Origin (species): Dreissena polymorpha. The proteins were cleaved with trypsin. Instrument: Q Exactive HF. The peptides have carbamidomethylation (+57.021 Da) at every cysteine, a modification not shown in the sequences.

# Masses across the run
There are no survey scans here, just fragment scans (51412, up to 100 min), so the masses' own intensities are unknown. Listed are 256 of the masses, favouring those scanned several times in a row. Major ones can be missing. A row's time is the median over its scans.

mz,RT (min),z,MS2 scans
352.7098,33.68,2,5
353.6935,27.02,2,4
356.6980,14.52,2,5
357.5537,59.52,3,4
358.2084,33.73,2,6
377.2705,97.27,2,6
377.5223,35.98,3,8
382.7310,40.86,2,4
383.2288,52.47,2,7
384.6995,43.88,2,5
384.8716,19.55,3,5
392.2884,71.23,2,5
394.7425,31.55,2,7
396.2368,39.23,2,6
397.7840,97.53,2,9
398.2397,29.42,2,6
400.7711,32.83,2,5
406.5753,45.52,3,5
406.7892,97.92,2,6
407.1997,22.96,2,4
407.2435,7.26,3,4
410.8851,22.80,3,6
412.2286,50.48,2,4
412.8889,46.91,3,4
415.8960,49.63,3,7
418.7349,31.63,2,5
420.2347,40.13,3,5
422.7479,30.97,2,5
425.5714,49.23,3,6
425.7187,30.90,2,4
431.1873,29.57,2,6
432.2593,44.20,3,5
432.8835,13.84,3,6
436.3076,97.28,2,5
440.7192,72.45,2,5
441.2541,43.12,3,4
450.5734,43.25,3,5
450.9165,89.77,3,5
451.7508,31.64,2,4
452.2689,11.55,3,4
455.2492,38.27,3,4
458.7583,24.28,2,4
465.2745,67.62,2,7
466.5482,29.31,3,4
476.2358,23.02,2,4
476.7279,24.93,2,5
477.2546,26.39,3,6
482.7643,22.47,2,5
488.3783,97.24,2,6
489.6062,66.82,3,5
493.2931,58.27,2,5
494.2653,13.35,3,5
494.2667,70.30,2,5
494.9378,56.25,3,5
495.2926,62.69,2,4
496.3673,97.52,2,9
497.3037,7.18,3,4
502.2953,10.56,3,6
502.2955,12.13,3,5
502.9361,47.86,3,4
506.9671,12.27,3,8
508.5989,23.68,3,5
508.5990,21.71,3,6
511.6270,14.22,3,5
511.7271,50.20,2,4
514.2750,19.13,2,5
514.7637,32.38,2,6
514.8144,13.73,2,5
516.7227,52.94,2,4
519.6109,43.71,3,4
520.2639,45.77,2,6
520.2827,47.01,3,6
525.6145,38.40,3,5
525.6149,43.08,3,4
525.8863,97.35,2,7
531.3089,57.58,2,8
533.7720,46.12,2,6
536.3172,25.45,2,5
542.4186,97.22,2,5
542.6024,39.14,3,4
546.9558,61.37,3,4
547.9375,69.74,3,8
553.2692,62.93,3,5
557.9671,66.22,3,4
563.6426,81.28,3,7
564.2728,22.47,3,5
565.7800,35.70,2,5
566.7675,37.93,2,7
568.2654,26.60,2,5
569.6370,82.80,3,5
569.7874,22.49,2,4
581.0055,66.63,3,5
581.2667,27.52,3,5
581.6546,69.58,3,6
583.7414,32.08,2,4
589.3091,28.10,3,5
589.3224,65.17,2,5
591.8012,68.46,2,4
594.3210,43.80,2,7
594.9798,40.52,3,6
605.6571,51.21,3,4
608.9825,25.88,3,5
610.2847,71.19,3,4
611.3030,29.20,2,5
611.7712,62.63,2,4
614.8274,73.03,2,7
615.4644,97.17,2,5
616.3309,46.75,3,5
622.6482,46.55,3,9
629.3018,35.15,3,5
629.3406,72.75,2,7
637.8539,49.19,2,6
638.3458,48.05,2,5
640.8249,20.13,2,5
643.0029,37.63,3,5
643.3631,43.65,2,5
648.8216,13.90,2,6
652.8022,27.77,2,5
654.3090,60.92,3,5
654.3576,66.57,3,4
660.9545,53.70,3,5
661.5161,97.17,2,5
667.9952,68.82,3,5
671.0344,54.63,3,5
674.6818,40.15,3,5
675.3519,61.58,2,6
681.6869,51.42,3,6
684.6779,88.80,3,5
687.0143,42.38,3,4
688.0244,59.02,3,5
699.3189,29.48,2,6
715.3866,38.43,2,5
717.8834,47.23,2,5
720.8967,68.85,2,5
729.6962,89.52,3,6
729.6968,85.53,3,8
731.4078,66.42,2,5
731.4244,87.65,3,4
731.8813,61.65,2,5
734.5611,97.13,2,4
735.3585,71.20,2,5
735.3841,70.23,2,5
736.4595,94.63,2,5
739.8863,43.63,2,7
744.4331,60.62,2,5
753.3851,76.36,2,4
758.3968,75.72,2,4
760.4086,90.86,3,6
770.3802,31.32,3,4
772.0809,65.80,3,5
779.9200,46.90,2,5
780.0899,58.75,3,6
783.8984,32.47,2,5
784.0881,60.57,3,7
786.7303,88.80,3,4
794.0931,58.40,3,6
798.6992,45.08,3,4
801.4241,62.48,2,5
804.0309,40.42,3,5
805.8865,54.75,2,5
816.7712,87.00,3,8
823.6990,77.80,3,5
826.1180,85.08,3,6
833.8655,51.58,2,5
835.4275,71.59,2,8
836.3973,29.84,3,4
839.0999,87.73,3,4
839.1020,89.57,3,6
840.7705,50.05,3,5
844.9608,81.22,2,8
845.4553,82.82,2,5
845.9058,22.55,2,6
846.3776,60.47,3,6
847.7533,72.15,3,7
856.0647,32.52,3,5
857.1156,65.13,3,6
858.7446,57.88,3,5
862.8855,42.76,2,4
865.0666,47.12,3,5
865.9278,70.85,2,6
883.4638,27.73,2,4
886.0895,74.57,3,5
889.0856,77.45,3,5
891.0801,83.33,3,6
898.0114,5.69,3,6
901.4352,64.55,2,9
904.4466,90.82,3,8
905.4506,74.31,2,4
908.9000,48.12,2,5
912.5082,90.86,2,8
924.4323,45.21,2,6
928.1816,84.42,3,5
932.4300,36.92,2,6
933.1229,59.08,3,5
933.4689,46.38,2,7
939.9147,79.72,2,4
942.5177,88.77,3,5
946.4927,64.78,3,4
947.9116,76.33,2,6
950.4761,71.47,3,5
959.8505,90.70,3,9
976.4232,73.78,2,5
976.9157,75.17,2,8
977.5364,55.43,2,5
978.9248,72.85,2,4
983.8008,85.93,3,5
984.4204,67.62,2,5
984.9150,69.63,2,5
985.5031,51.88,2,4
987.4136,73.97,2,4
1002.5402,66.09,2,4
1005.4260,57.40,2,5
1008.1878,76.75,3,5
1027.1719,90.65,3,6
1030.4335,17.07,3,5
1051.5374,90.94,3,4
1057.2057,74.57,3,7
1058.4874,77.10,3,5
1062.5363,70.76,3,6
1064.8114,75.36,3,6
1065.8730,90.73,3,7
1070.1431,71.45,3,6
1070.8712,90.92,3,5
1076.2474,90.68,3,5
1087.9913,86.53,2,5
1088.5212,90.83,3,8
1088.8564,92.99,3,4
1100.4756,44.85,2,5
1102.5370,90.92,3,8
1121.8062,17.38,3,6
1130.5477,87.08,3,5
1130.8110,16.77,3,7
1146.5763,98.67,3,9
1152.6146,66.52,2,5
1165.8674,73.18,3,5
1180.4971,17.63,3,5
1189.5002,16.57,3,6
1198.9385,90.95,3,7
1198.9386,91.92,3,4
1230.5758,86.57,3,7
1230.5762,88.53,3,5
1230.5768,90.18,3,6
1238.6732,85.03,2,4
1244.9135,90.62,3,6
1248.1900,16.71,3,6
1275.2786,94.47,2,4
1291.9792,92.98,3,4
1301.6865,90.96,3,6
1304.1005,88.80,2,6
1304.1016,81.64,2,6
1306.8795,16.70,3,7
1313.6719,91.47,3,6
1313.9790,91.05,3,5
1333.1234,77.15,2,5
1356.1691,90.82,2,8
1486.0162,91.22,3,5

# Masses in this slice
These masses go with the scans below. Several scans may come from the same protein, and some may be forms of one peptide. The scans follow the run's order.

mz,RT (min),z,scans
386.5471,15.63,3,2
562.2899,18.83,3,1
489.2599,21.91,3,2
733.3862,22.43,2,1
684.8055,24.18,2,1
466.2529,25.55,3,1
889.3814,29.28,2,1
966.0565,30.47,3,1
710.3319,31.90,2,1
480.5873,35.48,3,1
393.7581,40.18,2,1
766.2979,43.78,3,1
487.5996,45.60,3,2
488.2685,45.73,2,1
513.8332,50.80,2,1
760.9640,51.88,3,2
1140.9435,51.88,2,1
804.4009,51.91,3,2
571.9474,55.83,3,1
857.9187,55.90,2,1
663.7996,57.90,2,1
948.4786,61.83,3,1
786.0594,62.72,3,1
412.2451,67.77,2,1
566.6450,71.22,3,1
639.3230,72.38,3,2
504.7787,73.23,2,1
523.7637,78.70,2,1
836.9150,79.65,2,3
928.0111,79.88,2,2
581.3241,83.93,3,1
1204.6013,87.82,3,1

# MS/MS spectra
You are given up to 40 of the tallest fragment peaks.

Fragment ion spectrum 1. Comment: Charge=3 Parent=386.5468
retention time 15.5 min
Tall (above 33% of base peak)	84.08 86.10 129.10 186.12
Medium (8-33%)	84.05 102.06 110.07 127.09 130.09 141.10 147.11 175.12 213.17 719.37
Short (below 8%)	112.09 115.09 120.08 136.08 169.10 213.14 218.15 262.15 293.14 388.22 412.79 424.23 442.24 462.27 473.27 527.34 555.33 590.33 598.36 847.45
Annotation:
175.12	y1 +R
262.15	y2 +S
462.27	y4 +SI
590.33	y5 +Q
719.37	y6 +E
424.23	y7²⁺ +K
186.12	a2
84.05	imm E-H2O
84.08	imm K-NH3
86.10	imm L/I
102.06	imm E
112.09	imm R-NH3
Proposed peptide: NVPKEQSISR (almost certain)

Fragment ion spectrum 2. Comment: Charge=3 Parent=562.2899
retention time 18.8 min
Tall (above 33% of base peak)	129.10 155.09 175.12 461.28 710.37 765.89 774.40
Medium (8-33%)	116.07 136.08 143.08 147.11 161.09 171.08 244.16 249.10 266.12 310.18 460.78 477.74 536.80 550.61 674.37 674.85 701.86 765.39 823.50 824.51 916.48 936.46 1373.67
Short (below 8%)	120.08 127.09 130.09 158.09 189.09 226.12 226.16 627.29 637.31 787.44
Annotation:
175.12	y1 +R
787.44	y7
916.48	y8 +E
536.80	y9²⁺ +R
674.85	y11²⁺ +FE
710.37	y12²⁺ +A
774.40	y13²⁺ +Q
266.12	b2 +HQ
158.09	y1-NH3
701.86	y12-NH3²⁺
765.39	y13-H2O²⁺
765.89	y13-NH3²⁺
249.10	b2-NH3
143.08	internal AA
120.08	imm F
Proposed peptide: HQAFEREIAANKDR (almost certain)

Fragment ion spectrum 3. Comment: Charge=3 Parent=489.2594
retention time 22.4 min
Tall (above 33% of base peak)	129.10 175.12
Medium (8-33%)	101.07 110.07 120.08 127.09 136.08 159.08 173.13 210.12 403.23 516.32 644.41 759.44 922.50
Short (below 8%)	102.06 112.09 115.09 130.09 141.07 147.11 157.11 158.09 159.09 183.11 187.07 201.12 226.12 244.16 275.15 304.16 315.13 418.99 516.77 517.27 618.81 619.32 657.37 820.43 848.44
Annotation:
175.12	y1 +R
304.16	y2 +E
403.23	y3 +V
516.32	y4 +I
644.41	y5 +K
759.44	y6 +D
922.50	y7 +Y
618.81	y10²⁺ +GEQ
157.11	y1-H2O
158.09	y1-NH3
516.77	y8-H2O²⁺
517.27	y8-NH3²⁺
315.13	internal GEQ
101.07	imm Q
102.06	imm E
112.09	imm R-NH3
136.08	imm Y
Proposed peptide: TKGEQYDKIVER (almost certain)

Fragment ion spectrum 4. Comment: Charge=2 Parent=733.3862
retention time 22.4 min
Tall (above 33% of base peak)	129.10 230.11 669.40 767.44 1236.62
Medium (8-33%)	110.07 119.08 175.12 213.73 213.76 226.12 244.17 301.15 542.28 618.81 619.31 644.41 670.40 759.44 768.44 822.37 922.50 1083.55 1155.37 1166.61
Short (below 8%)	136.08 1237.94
Same neutral mass as scan 3, at another charge and at about the same time. Recurring here: that scan's y1, y5, y6, y7 and y10²⁺.
Annotation:
175.12	y1 +R
644.41	y5
759.44	y6 +D
922.50	y7 +Y
1236.62	y10 +GEQ
618.81	y10²⁺
822.37	b7
136.08	imm Y
Proposed peptide: TKGEQYDKIVER (highly likely)

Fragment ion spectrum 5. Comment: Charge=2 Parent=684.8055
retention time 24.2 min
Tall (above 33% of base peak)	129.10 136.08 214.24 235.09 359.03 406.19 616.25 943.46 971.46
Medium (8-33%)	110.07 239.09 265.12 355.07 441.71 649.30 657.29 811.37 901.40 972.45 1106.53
Annotation:
235.09	y2 +TD
657.29	b6
971.46	b10
811.37	b8-H2O
406.19	b8-H2O²⁺
441.71	b9-H2O²⁺
943.46	a10
265.12	internal YT
136.08	imm Y
Proposed peptide: RQEAGDATAAYTD (highly likely)

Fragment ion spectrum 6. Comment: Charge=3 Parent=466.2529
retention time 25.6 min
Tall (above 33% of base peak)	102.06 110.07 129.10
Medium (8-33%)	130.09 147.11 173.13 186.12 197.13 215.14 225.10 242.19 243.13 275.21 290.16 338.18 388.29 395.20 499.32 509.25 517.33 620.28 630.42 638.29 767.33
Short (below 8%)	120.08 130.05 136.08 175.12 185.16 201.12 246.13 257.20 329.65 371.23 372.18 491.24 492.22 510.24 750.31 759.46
Annotation:
147.11	y1 +K
275.21	y2 +K
388.29	y3 +I
517.33	y4 +E
630.42	y5 +I
759.46	y6 +E
225.10	b2 +HS
338.18	b3 +L
395.20	b4 +G
509.25	b5 +N
638.29	b6 +E
767.33	b7 +E
129.10	y1-H2O
130.09	y1-NH3
257.20	y2-H2O
499.32	y4-H2O
371.23	y6-H2O²⁺
491.24	b5-H2O
492.22	b5-NH3
620.28	b6-H2O
750.31	b7-NH3
173.13	internal SL-CO
201.12	internal SL
215.14	internal EI-CO
242.19	internal IK
243.13	internal EI
372.18	internal EEI
102.06	imm E
110.07	imm H
Proposed peptide: HSLGNEEIEIKK (almost certain)

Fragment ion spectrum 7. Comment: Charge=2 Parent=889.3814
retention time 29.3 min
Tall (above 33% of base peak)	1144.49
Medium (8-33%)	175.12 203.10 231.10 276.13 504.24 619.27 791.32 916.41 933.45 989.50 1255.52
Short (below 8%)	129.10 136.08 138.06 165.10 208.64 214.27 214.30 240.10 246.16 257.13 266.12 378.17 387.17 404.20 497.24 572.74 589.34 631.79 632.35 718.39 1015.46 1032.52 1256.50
Annotation:
175.12	y1 +R
246.16	y2 +A
504.24	y4 +EE
619.27	y5 +D
791.32	y7 +GD
1144.49	y10 +PQQ
572.74	y10²⁺
231.10	b2 +TE
378.17	b3 +F
1255.52	y11-NH3
203.10	a2
257.13	internal QQ
276.13	internal FQ
404.20	internal FQQ
Proposed peptide: TEFQQPQQGDDEEAR (almost certain)

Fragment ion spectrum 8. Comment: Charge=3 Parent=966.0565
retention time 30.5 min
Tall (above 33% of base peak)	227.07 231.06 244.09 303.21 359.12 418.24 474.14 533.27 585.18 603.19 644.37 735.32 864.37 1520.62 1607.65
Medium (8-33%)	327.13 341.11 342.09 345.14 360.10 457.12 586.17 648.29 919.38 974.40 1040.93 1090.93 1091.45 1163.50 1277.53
Annotation:
303.21	y2 +RK
418.24	y3 +D
533.27	y4 +D
648.29	y5 +D
735.32	y6 +S
864.37	y7 +E
1163.50	y10 +GNQ
1277.53	y11 +N
1520.62	y14 +GGE
1607.65	y15 +S
360.10	b3 +(+42.01)-SDD
603.19	b5 +QD
227.07	b2-H2O
342.09	b3-H2O
585.18	b5-H2O
231.06	internal DD
244.09	internal DQ
327.13	internal TDQ-H2O
345.14	internal TDQ
359.12	internal DDQ
474.14	internal DDQD
Proposed peptide: (+42.01)-SDDQDITDQTQSGGENGNQESDDDRK (almost certain)

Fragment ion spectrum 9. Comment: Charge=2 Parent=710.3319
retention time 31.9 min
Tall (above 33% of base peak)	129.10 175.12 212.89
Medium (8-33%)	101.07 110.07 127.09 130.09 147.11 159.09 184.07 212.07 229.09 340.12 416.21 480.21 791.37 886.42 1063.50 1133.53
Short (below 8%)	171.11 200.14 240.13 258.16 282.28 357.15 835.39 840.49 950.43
Annotation:
147.11	y1 +K
480.21	y4 +GM(+15.99)E
835.39	y7 +NLQ
950.43	y8 +D
1063.50	y9 +L
229.09	b2 +NN
357.15	b3 +Q
129.10	y1-H2O
130.09	y1-NH3
416.21	y4-CH4SO
886.42	y8-CH4SO
212.07	b2-NH3
340.12	b3-NH3
101.07	imm Q
Proposed peptide: NNQLDNLQGM(+15.99)EK (almost certain)

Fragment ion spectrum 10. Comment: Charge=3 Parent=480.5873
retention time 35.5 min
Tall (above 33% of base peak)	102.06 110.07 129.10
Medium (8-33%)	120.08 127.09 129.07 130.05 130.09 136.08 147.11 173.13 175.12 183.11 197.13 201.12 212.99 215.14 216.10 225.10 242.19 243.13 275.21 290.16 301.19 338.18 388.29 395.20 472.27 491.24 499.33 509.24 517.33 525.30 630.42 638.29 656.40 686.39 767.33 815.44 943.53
Annotation: nothing assigned
Proposed peptide: no peptide assigned

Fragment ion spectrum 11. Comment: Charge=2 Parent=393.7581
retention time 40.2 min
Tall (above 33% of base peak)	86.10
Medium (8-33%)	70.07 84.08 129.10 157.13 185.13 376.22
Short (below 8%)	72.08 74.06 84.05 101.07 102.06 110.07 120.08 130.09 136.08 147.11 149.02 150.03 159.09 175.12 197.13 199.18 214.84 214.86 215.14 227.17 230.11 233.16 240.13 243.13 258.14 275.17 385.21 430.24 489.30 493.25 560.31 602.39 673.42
Annotation:
147.11	y1 +K
275.17	y2 +Q
376.22	y3 +T
489.30	y4 +L
602.39	y5 +I
673.42	y6 +A
185.13	b2 +LA
129.10	y1-H2O
130.09	y1-NH3
258.14	y2-NH3
157.13	a2
197.13	internal LT-H2O
199.18	internal IL-CO
215.14	internal LT
227.17	internal IL
230.11	internal TQ
74.06	imm T
84.05	imm Q-NH3
84.08	imm K-NH3
86.10	imm L/I
101.07	imm Q
Proposed peptide: LAILTQK (almost certain)

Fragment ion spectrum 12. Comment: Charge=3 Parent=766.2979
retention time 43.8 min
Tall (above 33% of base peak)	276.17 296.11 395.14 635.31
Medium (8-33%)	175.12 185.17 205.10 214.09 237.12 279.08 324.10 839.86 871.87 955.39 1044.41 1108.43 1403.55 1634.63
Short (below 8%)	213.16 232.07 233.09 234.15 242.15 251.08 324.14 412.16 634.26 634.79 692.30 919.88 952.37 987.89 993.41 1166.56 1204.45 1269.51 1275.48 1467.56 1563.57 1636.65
Annotation:
175.12	y1 +R
276.17	y2 +T
635.31	y5 +PFD
634.79	y10²⁺
692.30	y11²⁺ +D
324.10	b2 +CY
395.14	b3 +A
296.11	a2
232.07	internal AC
Proposed peptide: CYACPM(+15.99)DDTTCRDPFDTR (highly likely)

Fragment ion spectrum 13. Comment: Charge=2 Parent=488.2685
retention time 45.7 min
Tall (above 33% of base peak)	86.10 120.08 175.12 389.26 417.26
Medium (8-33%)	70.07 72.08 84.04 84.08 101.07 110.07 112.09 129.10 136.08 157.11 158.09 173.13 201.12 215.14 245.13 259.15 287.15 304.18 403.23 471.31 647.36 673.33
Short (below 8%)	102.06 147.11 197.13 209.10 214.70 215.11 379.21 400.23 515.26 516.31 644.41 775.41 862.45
Annotation:
175.12	y1 +R
403.23	y3 +LD
516.31	y4 +I
647.36	y5 +M
775.41	y6 +Q
862.45	y7 +S
201.12	b2 +LS
157.11	y1-H2O
158.09	y1-NH3
379.21	y6-H2O²⁺
173.13	a2
84.04	imm Q-NH3
86.10	imm L/I
101.07	imm Q
112.09	imm R-NH3
Proposed peptide: LSQMILDR (almost certain)

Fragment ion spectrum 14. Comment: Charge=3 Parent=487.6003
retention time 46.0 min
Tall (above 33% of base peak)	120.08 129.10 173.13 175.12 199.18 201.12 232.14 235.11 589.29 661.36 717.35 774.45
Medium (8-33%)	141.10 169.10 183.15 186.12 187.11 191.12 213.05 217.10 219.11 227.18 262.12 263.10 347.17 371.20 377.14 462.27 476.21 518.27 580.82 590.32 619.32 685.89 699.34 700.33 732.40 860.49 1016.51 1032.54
Annotation: nothing assigned
Proposed peptide: unknown

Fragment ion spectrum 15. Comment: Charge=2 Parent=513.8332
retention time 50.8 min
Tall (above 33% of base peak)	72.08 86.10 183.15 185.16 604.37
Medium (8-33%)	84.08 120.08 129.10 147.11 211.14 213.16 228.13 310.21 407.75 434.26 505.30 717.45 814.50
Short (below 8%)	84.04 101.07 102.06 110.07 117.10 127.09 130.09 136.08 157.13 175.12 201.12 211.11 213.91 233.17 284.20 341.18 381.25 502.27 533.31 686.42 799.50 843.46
Annotation:
147.11	y1 +K
434.26	y4 +STV
505.30	y5 +A
604.37	y6 +V
717.45	y7 +L
814.50	y8 +P
407.75	y8²⁺
213.16	b2 +IV
310.21	b3 +P
129.10	y1-H2O
130.09	y1-NH3
185.16	a2
183.15	internal PL-CO
201.12	internal TV
211.14	internal PL
284.20	internal LVA
381.25	internal PLVA
72.08	imm V
84.08	imm K-NH3
86.10	imm L/I
Proposed peptide: IVPLVASTVK (almost certain)

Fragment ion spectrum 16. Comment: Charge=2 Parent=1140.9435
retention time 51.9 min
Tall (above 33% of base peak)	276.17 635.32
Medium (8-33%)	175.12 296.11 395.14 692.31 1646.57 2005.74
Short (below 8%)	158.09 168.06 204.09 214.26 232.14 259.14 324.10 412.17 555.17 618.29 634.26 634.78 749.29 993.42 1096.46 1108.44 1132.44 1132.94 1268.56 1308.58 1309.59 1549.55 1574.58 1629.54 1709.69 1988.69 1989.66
Relative to scan 12, the neutral mass is about 16.00 Da lighter. Shared peaks include that scan's b2, b3, y1, y2, y5, y10²⁺ and y11²⁺.
Annotation:
175.12	y1 +R
276.17	y2 +T
635.32	y5 +PFD
1268.56	y10
634.78	y10²⁺
692.31	y11²⁺ +D
324.10	b2 +CY
395.14	b3 +A
555.17	b4 +C
1646.57	b13
2005.74	b16 +PFD
158.09	y1-NH3
259.14	y2-NH3
618.29	y5-NH3
1709.69	y14-NH3
1629.54	b13-NH3
1988.69	b16-NH3
296.11	a2
1132.44	precursor-NH3²⁺
Proposed peptide: CYACPMDDTTCRDPFDTR (highly likely)

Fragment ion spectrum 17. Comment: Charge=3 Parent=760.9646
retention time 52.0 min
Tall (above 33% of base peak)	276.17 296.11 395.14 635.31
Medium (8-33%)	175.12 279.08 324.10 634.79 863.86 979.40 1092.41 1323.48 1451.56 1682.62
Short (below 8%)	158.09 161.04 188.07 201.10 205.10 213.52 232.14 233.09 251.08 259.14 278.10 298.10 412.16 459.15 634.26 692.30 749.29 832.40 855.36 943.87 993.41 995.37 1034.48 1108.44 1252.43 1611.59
The same neutral mass as scan 16, in a different charge state and at about the same time. The peaks in common include that scan's b2, b3, y1, y2, y5, y10²⁺ and y11²⁺.
Annotation:
175.12	y1 +R
276.17	y2 +T
635.31	y5 +PFD
634.79	y10²⁺
692.30	y11²⁺ +D
863.86	y14²⁺ +PMD
943.87	y15²⁺ +C
979.40	y16²⁺ +A
324.10	b2 +CY
395.14	b3 +A
158.09	y1-NH3
259.14	y2-NH3
855.36	y14-NH3²⁺
296.11	a2
459.15	internal PMDD
Proposed peptide: CYACPMDDTTCRDPFDTR (highly likely)

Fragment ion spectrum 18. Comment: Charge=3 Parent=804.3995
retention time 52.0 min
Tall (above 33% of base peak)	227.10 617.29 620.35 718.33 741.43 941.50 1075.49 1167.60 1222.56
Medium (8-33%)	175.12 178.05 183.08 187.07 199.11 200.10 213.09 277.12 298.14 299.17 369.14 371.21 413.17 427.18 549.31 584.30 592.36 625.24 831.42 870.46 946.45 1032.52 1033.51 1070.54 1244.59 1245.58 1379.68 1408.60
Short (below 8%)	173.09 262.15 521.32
Annotation:
175.12	y1 +R
741.43	y6
371.21	y6²⁺
870.46	y7 +E
941.50	y8 +A
1070.54	y9 +E
1167.60	y10 +P
584.30	y10²⁺
1379.68	y12 +PD
200.10	b2 +AQ
299.17	b3 +V
549.31	b5 +IH
620.35	b6 +A
1032.52	b10
1244.59	b12 +PD
183.08	b2-NH3
521.32	a5
592.36	a6
187.07	internal GE
199.11	internal EP-CO
213.09	internal PD
227.10	internal EP
298.14	internal PEA
413.17	internal PGEE
427.18	internal PEAE
625.24	internal PGEEPD
1245.58	b12 isotope
Proposed peptide: AQVIHAPGEEPDPEAEPQELVR (almost certain)
Likely also present: EAGEFEDLTPEESR (2+), giving y2 262.15, y5 617.29, y6 718.33, y7 831.42, y8 946.45, y9 1075.49, y10 1222.56

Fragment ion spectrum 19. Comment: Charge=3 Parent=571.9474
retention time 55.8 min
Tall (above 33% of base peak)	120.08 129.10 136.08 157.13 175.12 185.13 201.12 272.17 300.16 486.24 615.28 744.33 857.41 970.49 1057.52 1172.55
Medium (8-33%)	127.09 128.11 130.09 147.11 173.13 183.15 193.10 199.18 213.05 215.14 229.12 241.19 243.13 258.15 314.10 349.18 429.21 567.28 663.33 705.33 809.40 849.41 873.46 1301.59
Annotation:
175.12	y1 +R
349.18	y3 +SS
486.24	y4 +H
615.28	y5 +E
429.21	y7²⁺ +LE
1057.52	y9 +SL
1172.55	y10 +D
1301.59	y11 +E
185.13	b2 +IA
300.16	b3 +D
744.33	b7
857.41	b8 +L
970.49	b9 +L
157.13	a2
173.13	internal SL-CO
201.12	internal SL
215.14	internal IE-CO
229.12	internal DI
243.13	internal IE
Proposed peptide: IADIEDSLLEEHSSR (almost certain)

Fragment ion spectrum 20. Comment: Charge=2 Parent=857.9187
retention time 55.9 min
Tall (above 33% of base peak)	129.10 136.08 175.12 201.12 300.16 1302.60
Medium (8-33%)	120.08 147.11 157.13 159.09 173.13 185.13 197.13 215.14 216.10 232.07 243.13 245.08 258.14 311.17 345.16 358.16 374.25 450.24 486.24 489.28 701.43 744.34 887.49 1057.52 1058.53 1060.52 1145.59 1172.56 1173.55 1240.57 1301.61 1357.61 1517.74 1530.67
Annotation:
175.12	y1 +R
486.24	y4 +HSS
1057.52	y9
1172.56	y10 +D
1301.61	y11 +E
185.13	b2 +IA
300.16	b3 +D
744.34	b7
157.13	a2
358.16	internal DIE
1058.53	y9 isotope
Proposed peptide: IADIEDSLLEEHSSR as its M+1 isotope (almost certain)

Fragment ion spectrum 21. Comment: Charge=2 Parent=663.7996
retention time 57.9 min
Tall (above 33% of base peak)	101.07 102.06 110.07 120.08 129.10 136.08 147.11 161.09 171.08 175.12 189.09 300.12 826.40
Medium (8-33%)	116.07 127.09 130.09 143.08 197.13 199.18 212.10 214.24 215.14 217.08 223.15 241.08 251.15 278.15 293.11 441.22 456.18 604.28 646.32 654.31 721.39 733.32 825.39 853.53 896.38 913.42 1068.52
Annotation:
147.11	y1 +K
278.15	y2 +M
604.28	y4 +YY
733.32	y5 +E
896.38	y6 +Y
189.09	b2 +TS
129.10	y1-H2O
130.09	y1-NH3
171.08	b2-H2O
300.12	b3-H2O
161.09	a2
456.18	internal YEY
102.06	imm E
136.08	imm Y
Proposed peptide: TSELYEYYMK (almost certain)

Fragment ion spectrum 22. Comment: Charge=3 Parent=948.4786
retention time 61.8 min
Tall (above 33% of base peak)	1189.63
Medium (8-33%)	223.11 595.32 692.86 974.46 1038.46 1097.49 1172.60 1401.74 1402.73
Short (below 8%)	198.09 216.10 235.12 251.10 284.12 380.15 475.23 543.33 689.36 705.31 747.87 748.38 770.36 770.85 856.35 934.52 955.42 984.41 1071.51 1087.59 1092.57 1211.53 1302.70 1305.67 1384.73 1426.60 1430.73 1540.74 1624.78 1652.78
Annotation:
934.52	y7
1092.57	y9 +SA
1189.63	y10 +P
595.32	y10²⁺
1302.70	y11 +L
856.35	b8
984.41	b9 +Q
1097.49	b10 +I
1211.53	b11 +N
1426.60	b13 +TN
770.36	b14²⁺ +L
1652.78	b15 +L
1172.60	y10-NH3
705.31	b13-NH3²⁺
198.09	internal NT-H2O
216.10	internal NT
Proposed peptide: AADDDRPDQINTNLLPSAQFNKLER as its M+2 isotope (highly likely)

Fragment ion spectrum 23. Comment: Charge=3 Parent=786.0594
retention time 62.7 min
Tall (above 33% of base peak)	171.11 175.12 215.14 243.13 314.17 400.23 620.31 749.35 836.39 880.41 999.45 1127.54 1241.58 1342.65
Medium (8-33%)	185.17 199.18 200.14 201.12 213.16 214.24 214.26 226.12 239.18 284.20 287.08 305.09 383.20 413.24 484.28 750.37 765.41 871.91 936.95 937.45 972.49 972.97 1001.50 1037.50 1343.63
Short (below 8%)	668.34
Annotation:
175.12	y1 +R
400.23	y4 +PGA
620.31	y6 +GY
749.35	y7 +E
836.39	y8 +S
999.45	y9 +Y
1127.54	y10 +K
1241.58	y11 +N
1342.65	y12 +T
880.41	y16²⁺
936.95	y17²⁺ +L
171.11	b2 +AV
284.20	b3 +I
413.24	b4 +E
484.28	b5 +A
383.20	y4-NH3
185.17	internal VI-CO
213.16	internal VI
215.14	internal LT
226.12	internal PGA
243.13	internal IE
287.08	internal GSC-H2O
305.09	internal GSC
314.17	internal IEA
937.45	y17²⁺ isotope
Proposed peptide: AVIEALGSCLTNKYSEGYPGAR (almost certain)

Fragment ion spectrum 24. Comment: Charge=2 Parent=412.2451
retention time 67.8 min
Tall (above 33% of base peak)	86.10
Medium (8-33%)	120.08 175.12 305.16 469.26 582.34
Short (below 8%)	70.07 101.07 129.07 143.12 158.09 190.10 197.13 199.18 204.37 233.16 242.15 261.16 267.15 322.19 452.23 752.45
Annotation:
175.12	y1 +R
322.19	y2 +F
469.26	y3 +F
582.34	y4 +I
752.45	y6 +GI
129.07	b2 +AG
242.15	b3 +I
158.09	y1-NH3
305.16	y2-NH3
452.23	y3-NH3
101.07	a2
233.16	internal IF-CO
261.16	internal IF
86.10	imm L/I
120.08	imm F
Proposed peptide: AGIIFFR (almost certain)

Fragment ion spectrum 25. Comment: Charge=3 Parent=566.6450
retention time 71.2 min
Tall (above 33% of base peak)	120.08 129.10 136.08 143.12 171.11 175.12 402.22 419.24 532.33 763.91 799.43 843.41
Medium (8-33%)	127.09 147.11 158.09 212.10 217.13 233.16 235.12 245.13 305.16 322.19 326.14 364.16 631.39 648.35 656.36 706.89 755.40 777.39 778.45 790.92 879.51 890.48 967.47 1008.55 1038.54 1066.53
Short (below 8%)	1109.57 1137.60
Annotation:
175.12	y1 +R
322.19	y2 +F
419.24	y3 +P
532.33	y4 +L
631.39	y5 +V
778.45	y6 +F
879.51	y7 +T
1008.55	y8 +E
656.36	y10²⁺ +FR
706.89	y11²⁺ +T
763.91	y12²⁺ +N
799.43	y13²⁺ +A
171.11	b2 +VA
1066.53	b9
158.09	y1-NH3
305.16	y2-NH3
402.22	y3-NH3
755.40	y12-NH3²⁺
790.92	y13-NH3²⁺
143.12	a2
1038.54	a9
217.13	internal PF-CO
245.13	internal PF
120.08	imm F
Proposed peptide: VANTFRETFVLPFR as its M+1 isotope (almost certain)

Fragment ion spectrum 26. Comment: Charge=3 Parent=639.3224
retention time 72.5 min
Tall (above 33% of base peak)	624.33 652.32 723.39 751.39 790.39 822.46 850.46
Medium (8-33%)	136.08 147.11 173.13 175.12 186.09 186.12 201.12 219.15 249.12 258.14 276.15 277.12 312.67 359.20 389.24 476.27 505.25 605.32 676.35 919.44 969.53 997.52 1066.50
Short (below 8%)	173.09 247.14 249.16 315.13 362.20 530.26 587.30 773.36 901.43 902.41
Annotation:
147.11	y1 +K
276.15	y2 +E
389.24	y3 +L
476.27	y4 +S
605.32	y5 +E
676.35	y6 +A
790.39	y7 +N
919.44	y8 +E
1066.50	y9 +F
505.25	b5
652.32	b6 +F
751.39	b7 +V
850.46	b8 +V
997.52	b9 +F
258.14	y2-H2O
587.30	y5-H2O
773.36	y7-NH3
901.43	y8-H2O
902.41	y8-NH3
624.33	a6
723.39	a7
822.46	a8
969.53	a9
173.13	internal SL-CO
186.09	internal NA
201.12	internal SL
219.15	internal FV-CO
247.14	internal FV
249.12	internal FE-CO
277.12	internal FE
315.13	internal ENA
Proposed peptide: SRGFGFVVFENAESLEK (almost certain)

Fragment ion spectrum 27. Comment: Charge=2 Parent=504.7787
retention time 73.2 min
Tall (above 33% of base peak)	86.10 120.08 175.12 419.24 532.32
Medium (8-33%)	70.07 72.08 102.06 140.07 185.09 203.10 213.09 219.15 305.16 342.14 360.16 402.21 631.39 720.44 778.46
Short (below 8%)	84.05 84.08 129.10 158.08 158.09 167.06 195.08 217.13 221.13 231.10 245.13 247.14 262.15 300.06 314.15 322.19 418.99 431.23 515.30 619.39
Annotation:
175.12	y1 +R
322.19	y2 +F
419.24	y3 +P
532.32	y4 +L
631.39	y5 +V
778.46	y6 +F
231.10	b2 +ET
158.09	y1-NH3
305.16	y2-NH3
402.21	y3-NH3
515.30	y4-NH3
213.09	b2-H2O
360.16	b3-H2O
102.06	a1
203.10	a2
217.13	internal PF-CO
219.15	internal FV-CO
245.13	internal PF
247.14	internal FV
70.07	imm P
72.08	imm V
84.05	imm E-H2O
86.10	imm L/I
120.08	imm F
Proposed peptide: ETFVLPFR (almost certain)

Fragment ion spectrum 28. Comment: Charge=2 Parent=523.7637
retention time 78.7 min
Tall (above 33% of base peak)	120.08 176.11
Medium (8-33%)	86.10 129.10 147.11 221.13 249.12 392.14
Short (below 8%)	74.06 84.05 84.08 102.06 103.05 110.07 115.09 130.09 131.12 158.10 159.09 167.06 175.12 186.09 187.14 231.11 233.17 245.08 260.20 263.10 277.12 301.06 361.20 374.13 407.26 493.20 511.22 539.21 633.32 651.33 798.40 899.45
Annotation:
147.11	y1 +K
260.20	y2 +I
407.26	y3 +F
651.33	y5 +ED
798.40	y6 +F
899.45	y7 +T
249.12	b2 +FT
129.10	y1-H2O
130.09	y1-NH3
633.32	y5-H2O
231.11	b2-H2O
221.13	a2
245.08	internal ED
263.10	internal DF
277.12	internal FE
392.14	internal FED
493.20	internal TFED
539.21	internal FEDF
74.06	imm T
84.05	imm E-H2O
84.08	imm K-NH3
86.10	imm L/I
102.06	imm E
120.08	imm F
Proposed peptide: FTFEDFIK (almost certain)

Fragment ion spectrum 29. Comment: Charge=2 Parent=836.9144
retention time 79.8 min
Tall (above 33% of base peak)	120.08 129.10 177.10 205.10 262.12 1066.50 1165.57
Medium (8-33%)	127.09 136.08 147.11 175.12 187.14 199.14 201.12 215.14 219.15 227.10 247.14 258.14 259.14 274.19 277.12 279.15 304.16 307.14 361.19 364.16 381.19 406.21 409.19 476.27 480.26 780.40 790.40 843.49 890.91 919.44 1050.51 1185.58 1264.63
Relative to scan 26, the neutral mass is about 243.13 Da lighter. Recurring here: scan 26's y1, y4, y7, y8 and y9. Shifted by that mass: scan 26's b5 to 262.12 (b3 here), b6 to 409.19 (b4 here).
Annotation:
147.11	y1 +K
476.27	y4 +SLE
790.40	y7 +NAE
919.44	y8 +E
1066.50	y9 +F
1165.57	y10 +V
1264.63	y11 +V
205.10	b2 +GF
262.12	b3 +G
409.19	b4 +F
129.10	y1-H2O
258.14	y2-H2O
1050.51	b10-H2O
177.10	a2
381.19	a4
199.14	internal VV
201.12	internal SL
219.15	internal FV-CO
247.14	internal FV
277.12	internal FE
304.16	internal GFV
120.08	imm F
Proposed peptide: GFGFVVFENAESLEK (almost certain)

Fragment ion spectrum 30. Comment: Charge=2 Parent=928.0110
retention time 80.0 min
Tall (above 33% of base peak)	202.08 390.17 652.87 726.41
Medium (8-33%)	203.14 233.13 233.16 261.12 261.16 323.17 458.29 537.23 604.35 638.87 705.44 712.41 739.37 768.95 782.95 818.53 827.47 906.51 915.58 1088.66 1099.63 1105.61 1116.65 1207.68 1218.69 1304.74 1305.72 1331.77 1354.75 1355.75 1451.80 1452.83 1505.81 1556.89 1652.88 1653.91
Annotation:
203.14	y2 +IA
739.37	y6
1105.61	y9 +RPI
1218.69	y10 +L
1331.77	y11 +I
1556.89	y13 +PQ
1653.91	y14 +P
827.47	y14²⁺
202.08	b2 +SN
906.51	b8
1116.65	b10 +PI
1505.81	b13 +PYE
1652.88	b14 +F
1099.63	b10-NH3
1088.66	a10
323.17	internal PPQ
390.17	internal PYE
537.23	internal PYEF
705.44	internal PPQILR
Proposed peptide: SNPPQILRPIPYEFIA (almost certain)

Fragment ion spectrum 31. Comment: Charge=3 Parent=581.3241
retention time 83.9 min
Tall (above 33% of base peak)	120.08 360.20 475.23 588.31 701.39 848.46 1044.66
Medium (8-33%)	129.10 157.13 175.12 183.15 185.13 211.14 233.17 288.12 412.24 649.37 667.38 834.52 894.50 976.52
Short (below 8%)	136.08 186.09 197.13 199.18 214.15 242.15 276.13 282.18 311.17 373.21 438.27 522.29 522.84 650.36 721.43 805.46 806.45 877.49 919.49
Annotation:
175.12	y1 +R
360.20	y3 +GQ
475.23	y4 +D
588.31	y5 +L
701.39	y6 +L
848.46	y7 +F
976.52	y9 +GA
242.15	b2 +QI
667.38	b7
894.50	b10 +VGA
311.17	b3-H2O
522.29	b5-NH3
649.37	b7-H2O
805.46	b9-H2O
214.15	a2
157.13	internal LA-CO
183.15	internal PL-CO
185.13	internal LA
186.09	internal GQ
211.14	internal PL
276.13	internal GAF
282.18	internal PLA
438.27	internal PLAGV
120.08	imm F
Proposed peptide: QISPLAGVGAFLLDGQR (almost certain)

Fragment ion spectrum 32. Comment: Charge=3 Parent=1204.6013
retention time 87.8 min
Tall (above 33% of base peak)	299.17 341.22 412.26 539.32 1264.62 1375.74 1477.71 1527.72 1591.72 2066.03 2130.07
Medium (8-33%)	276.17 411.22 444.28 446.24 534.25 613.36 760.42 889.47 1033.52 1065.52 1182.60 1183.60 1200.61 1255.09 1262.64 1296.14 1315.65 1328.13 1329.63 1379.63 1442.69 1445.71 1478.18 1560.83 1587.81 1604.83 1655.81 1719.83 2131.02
Annotation:
276.17	y2 +TR
534.25	y4 +EE
760.42	y6 +LI
889.47	y7 +E
1264.62	y10 +M(+15.99)EV
1379.63	y11 +D
1591.72	y13 +PD
1719.83	y14 +K
1065.52	y18²⁺
1328.13	y22²⁺
1477.71	y25²⁺ +AN(+0.98)L
341.22	b3 +LNL
412.26	b4 +A
1200.61	y10-CH4SO
1527.72	y13-CH4SO
1655.81	y14-CH4SO
2066.03	y18-CH4SO
1033.52	y18-CH4SO²⁺
1296.14	y22-CH4SO²⁺
1445.71	y25-CH4SO²⁺
299.17	internal NLA
411.22	internal PALE
446.24	internal NLAF
539.32	internal PALEK
Proposed peptide: LNLAFVAN(+0.98)LFNTYPALEKPDDM(+15.99)EVELIEETR (more likely than not); else LNLAFVANLFN(+0.98)TYPALEKPDDM(+15.99)EVELIEETR (less likely)
Too few site-determining ions to place the modification firmly.

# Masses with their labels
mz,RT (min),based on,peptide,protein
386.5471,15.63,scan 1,NVPKEQSISR,Serine/threonine-protein kinase 11-interacting protein (A0A9D4CV64)
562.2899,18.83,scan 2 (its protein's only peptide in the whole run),HQAFEREIAANKDR,Uncharacterized protein (A0A9D4LFS3) (rests on one peptide)
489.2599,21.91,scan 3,TKGEQYDKIVER,Protein quiver (A0A9D4DPE0)
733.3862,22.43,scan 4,TKGEQYDKIVER,Protein quiver (A0A9D4DPE0)
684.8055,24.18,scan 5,RQEAGDATAAYTD,NADH dehydrogenase [ubiquinone] 1 beta subcomplex subunit 10 (A0A9D4RBX6)
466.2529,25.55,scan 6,HSLGNEEIEIKK,RRM domain-containing protein (A0A9D4DFQ5)
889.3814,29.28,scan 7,TEFQQPQQGDDEEAR,Serine/threonine-protein kinase 11-interacting protein (A0A9D4CV64)
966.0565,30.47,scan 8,(+42.01)-SDDQDITDQTQSGGENGNQESDDDRK,RRM domain-containing protein (A0A9D4DFQ5)
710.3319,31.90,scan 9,NNQLDNLQGM(+15.99)EK,Serine/threonine-protein kinase 11-interacting protein (A0A9D4CV64)
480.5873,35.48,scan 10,not assigned,-
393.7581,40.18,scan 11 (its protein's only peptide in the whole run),LAILTQK,Large neutral amino acids transporter small subunit 2 (A0A9D4DWG9) (rests on one peptide)
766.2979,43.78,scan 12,CYACPM(+15.99)DDTTCRDPFDTR,Protein quiver (A0A9D4DPE0)
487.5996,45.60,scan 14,not assigned,-
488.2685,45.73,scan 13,LSQMILDR,PCI domain-containing protein (A0A9D3YX69)
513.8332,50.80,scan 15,IVPLVASTVK,Serine/threonine-protein kinase 11-interacting protein (A0A9D4CV64)
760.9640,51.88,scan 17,CYACPMDDTTCRDPFDTR,Protein quiver (A0A9D4DPE0)
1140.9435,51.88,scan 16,CYACPMDDTTCRDPFDTR,Protein quiver (A0A9D4DPE0)
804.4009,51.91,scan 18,AQVIHAPGEEPDPEAEPQELVR,Serine/threonine-protein kinase 11-interacting protein (A0A9D4CV64)
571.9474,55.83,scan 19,IADIEDSLLEEHSSR,Serine/threonine-protein kinase 11-interacting protein (A0A9D4CV64)
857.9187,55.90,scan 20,IADIEDSLLEEHSSR as its M+1 isotope,Serine/threonine-protein kinase 11-interacting protein (A0A9D4CV64)
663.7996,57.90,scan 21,TSELYEYYMK,NADH dehydrogenase [ubiquinone] 1 beta subcomplex subunit 10 (A0A9D4RBX6)
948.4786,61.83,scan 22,AADDDRPDQINTNLLPSAQFNKLER as its M+2 isotope,NADH dehydrogenase [ubiquinone] 1 beta subcomplex subunit 10 (A0A9D4RBX6)
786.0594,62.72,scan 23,AVIEALGSCLTNKYSEGYPGAR,Serine hydroxymethyltransferase (A0A9D4JZN4)
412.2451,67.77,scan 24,AGIIFFR,Serine hydroxymethyltransferase (A0A9D4JZN4)
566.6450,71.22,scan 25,VANTFRETFVLPFR as its M+1 isotope,NADH dehydrogenase [ubiquinone] 1 beta subcomplex subunit 10 (A0A9D4RBX6)
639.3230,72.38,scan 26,SRGFGFVVFENAESLEK,RRM domain-containing protein (A0A9D4DFQ5)
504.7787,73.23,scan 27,ETFVLPFR,NADH dehydrogenase [ubiquinone] 1 beta subcomplex subunit 10 (A0A9D4RBX6)
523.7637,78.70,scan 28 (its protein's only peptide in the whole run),FTFEDFIK,Uncharacterized protein (A0A9D4C7M1) (rests on one peptide)
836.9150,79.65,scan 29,GFGFVVFENAESLEK,RRM domain-containing protein (A0A9D4DFQ5)
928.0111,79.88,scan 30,SNPPQILRPIPYEFIA,Large ribosomal subunit protein eL21 (A0A9D4QJP1)
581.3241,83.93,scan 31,QISPLAGVGAFLLDGQR,Serine/threonine-protein kinase 11-interacting protein (A0A9D4CV64)
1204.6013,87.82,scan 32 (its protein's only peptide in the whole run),LNLAFVAN(+0.98)LFNTYPALEKPDDM(+15.99)EVELIEETR (site uncertain),Uncharacterized protein (A0A9D4RXI0) (rests on one peptide)

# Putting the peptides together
- Scans 1, 7, 9, 15, 18, 19, 20 and 31: 7 peptides of Serine/threonine-protein kinase 11-interacting protein (DPMN_056836, A0A9D4CV64). These scans cover residues 240-251, 303-319, 380-394, 569-578, 763-777, 830-839 and 1464-1485 of its 1618 residues.
- Scans 3, 4, 12, 16 and 17: 2 peptides of Protein quiver (DPMN_185847, A0A9D4DPE0). These scans cover residues 25-42 and 56-67 of its 124 residues.
- Scans 5, 21, 22, 25 and 27: 5 peptides of NADH dehydrogenase [ubiquinone] 1 beta subcomplex subunit 10 (DPMN_024035, A0A9D4RBX6). These scans cover residues 2-40, 133-142 and 153-165 of its 165 residues.
- Scans 6, 8, 26 and 29: 4 peptides of RRM domain-containing protein (DPMN_181670, A0A9D4DFQ5). These scans cover residues 2-27, 66-82 and 183-194 of its 333 residues.
- Scans 23 and 24: 2 peptides of Serine hydroxymethyltransferase (DPMN_127942, A0A9D4JZN4). These scans cover residues 62-83 and 266-272 of its 482 residues.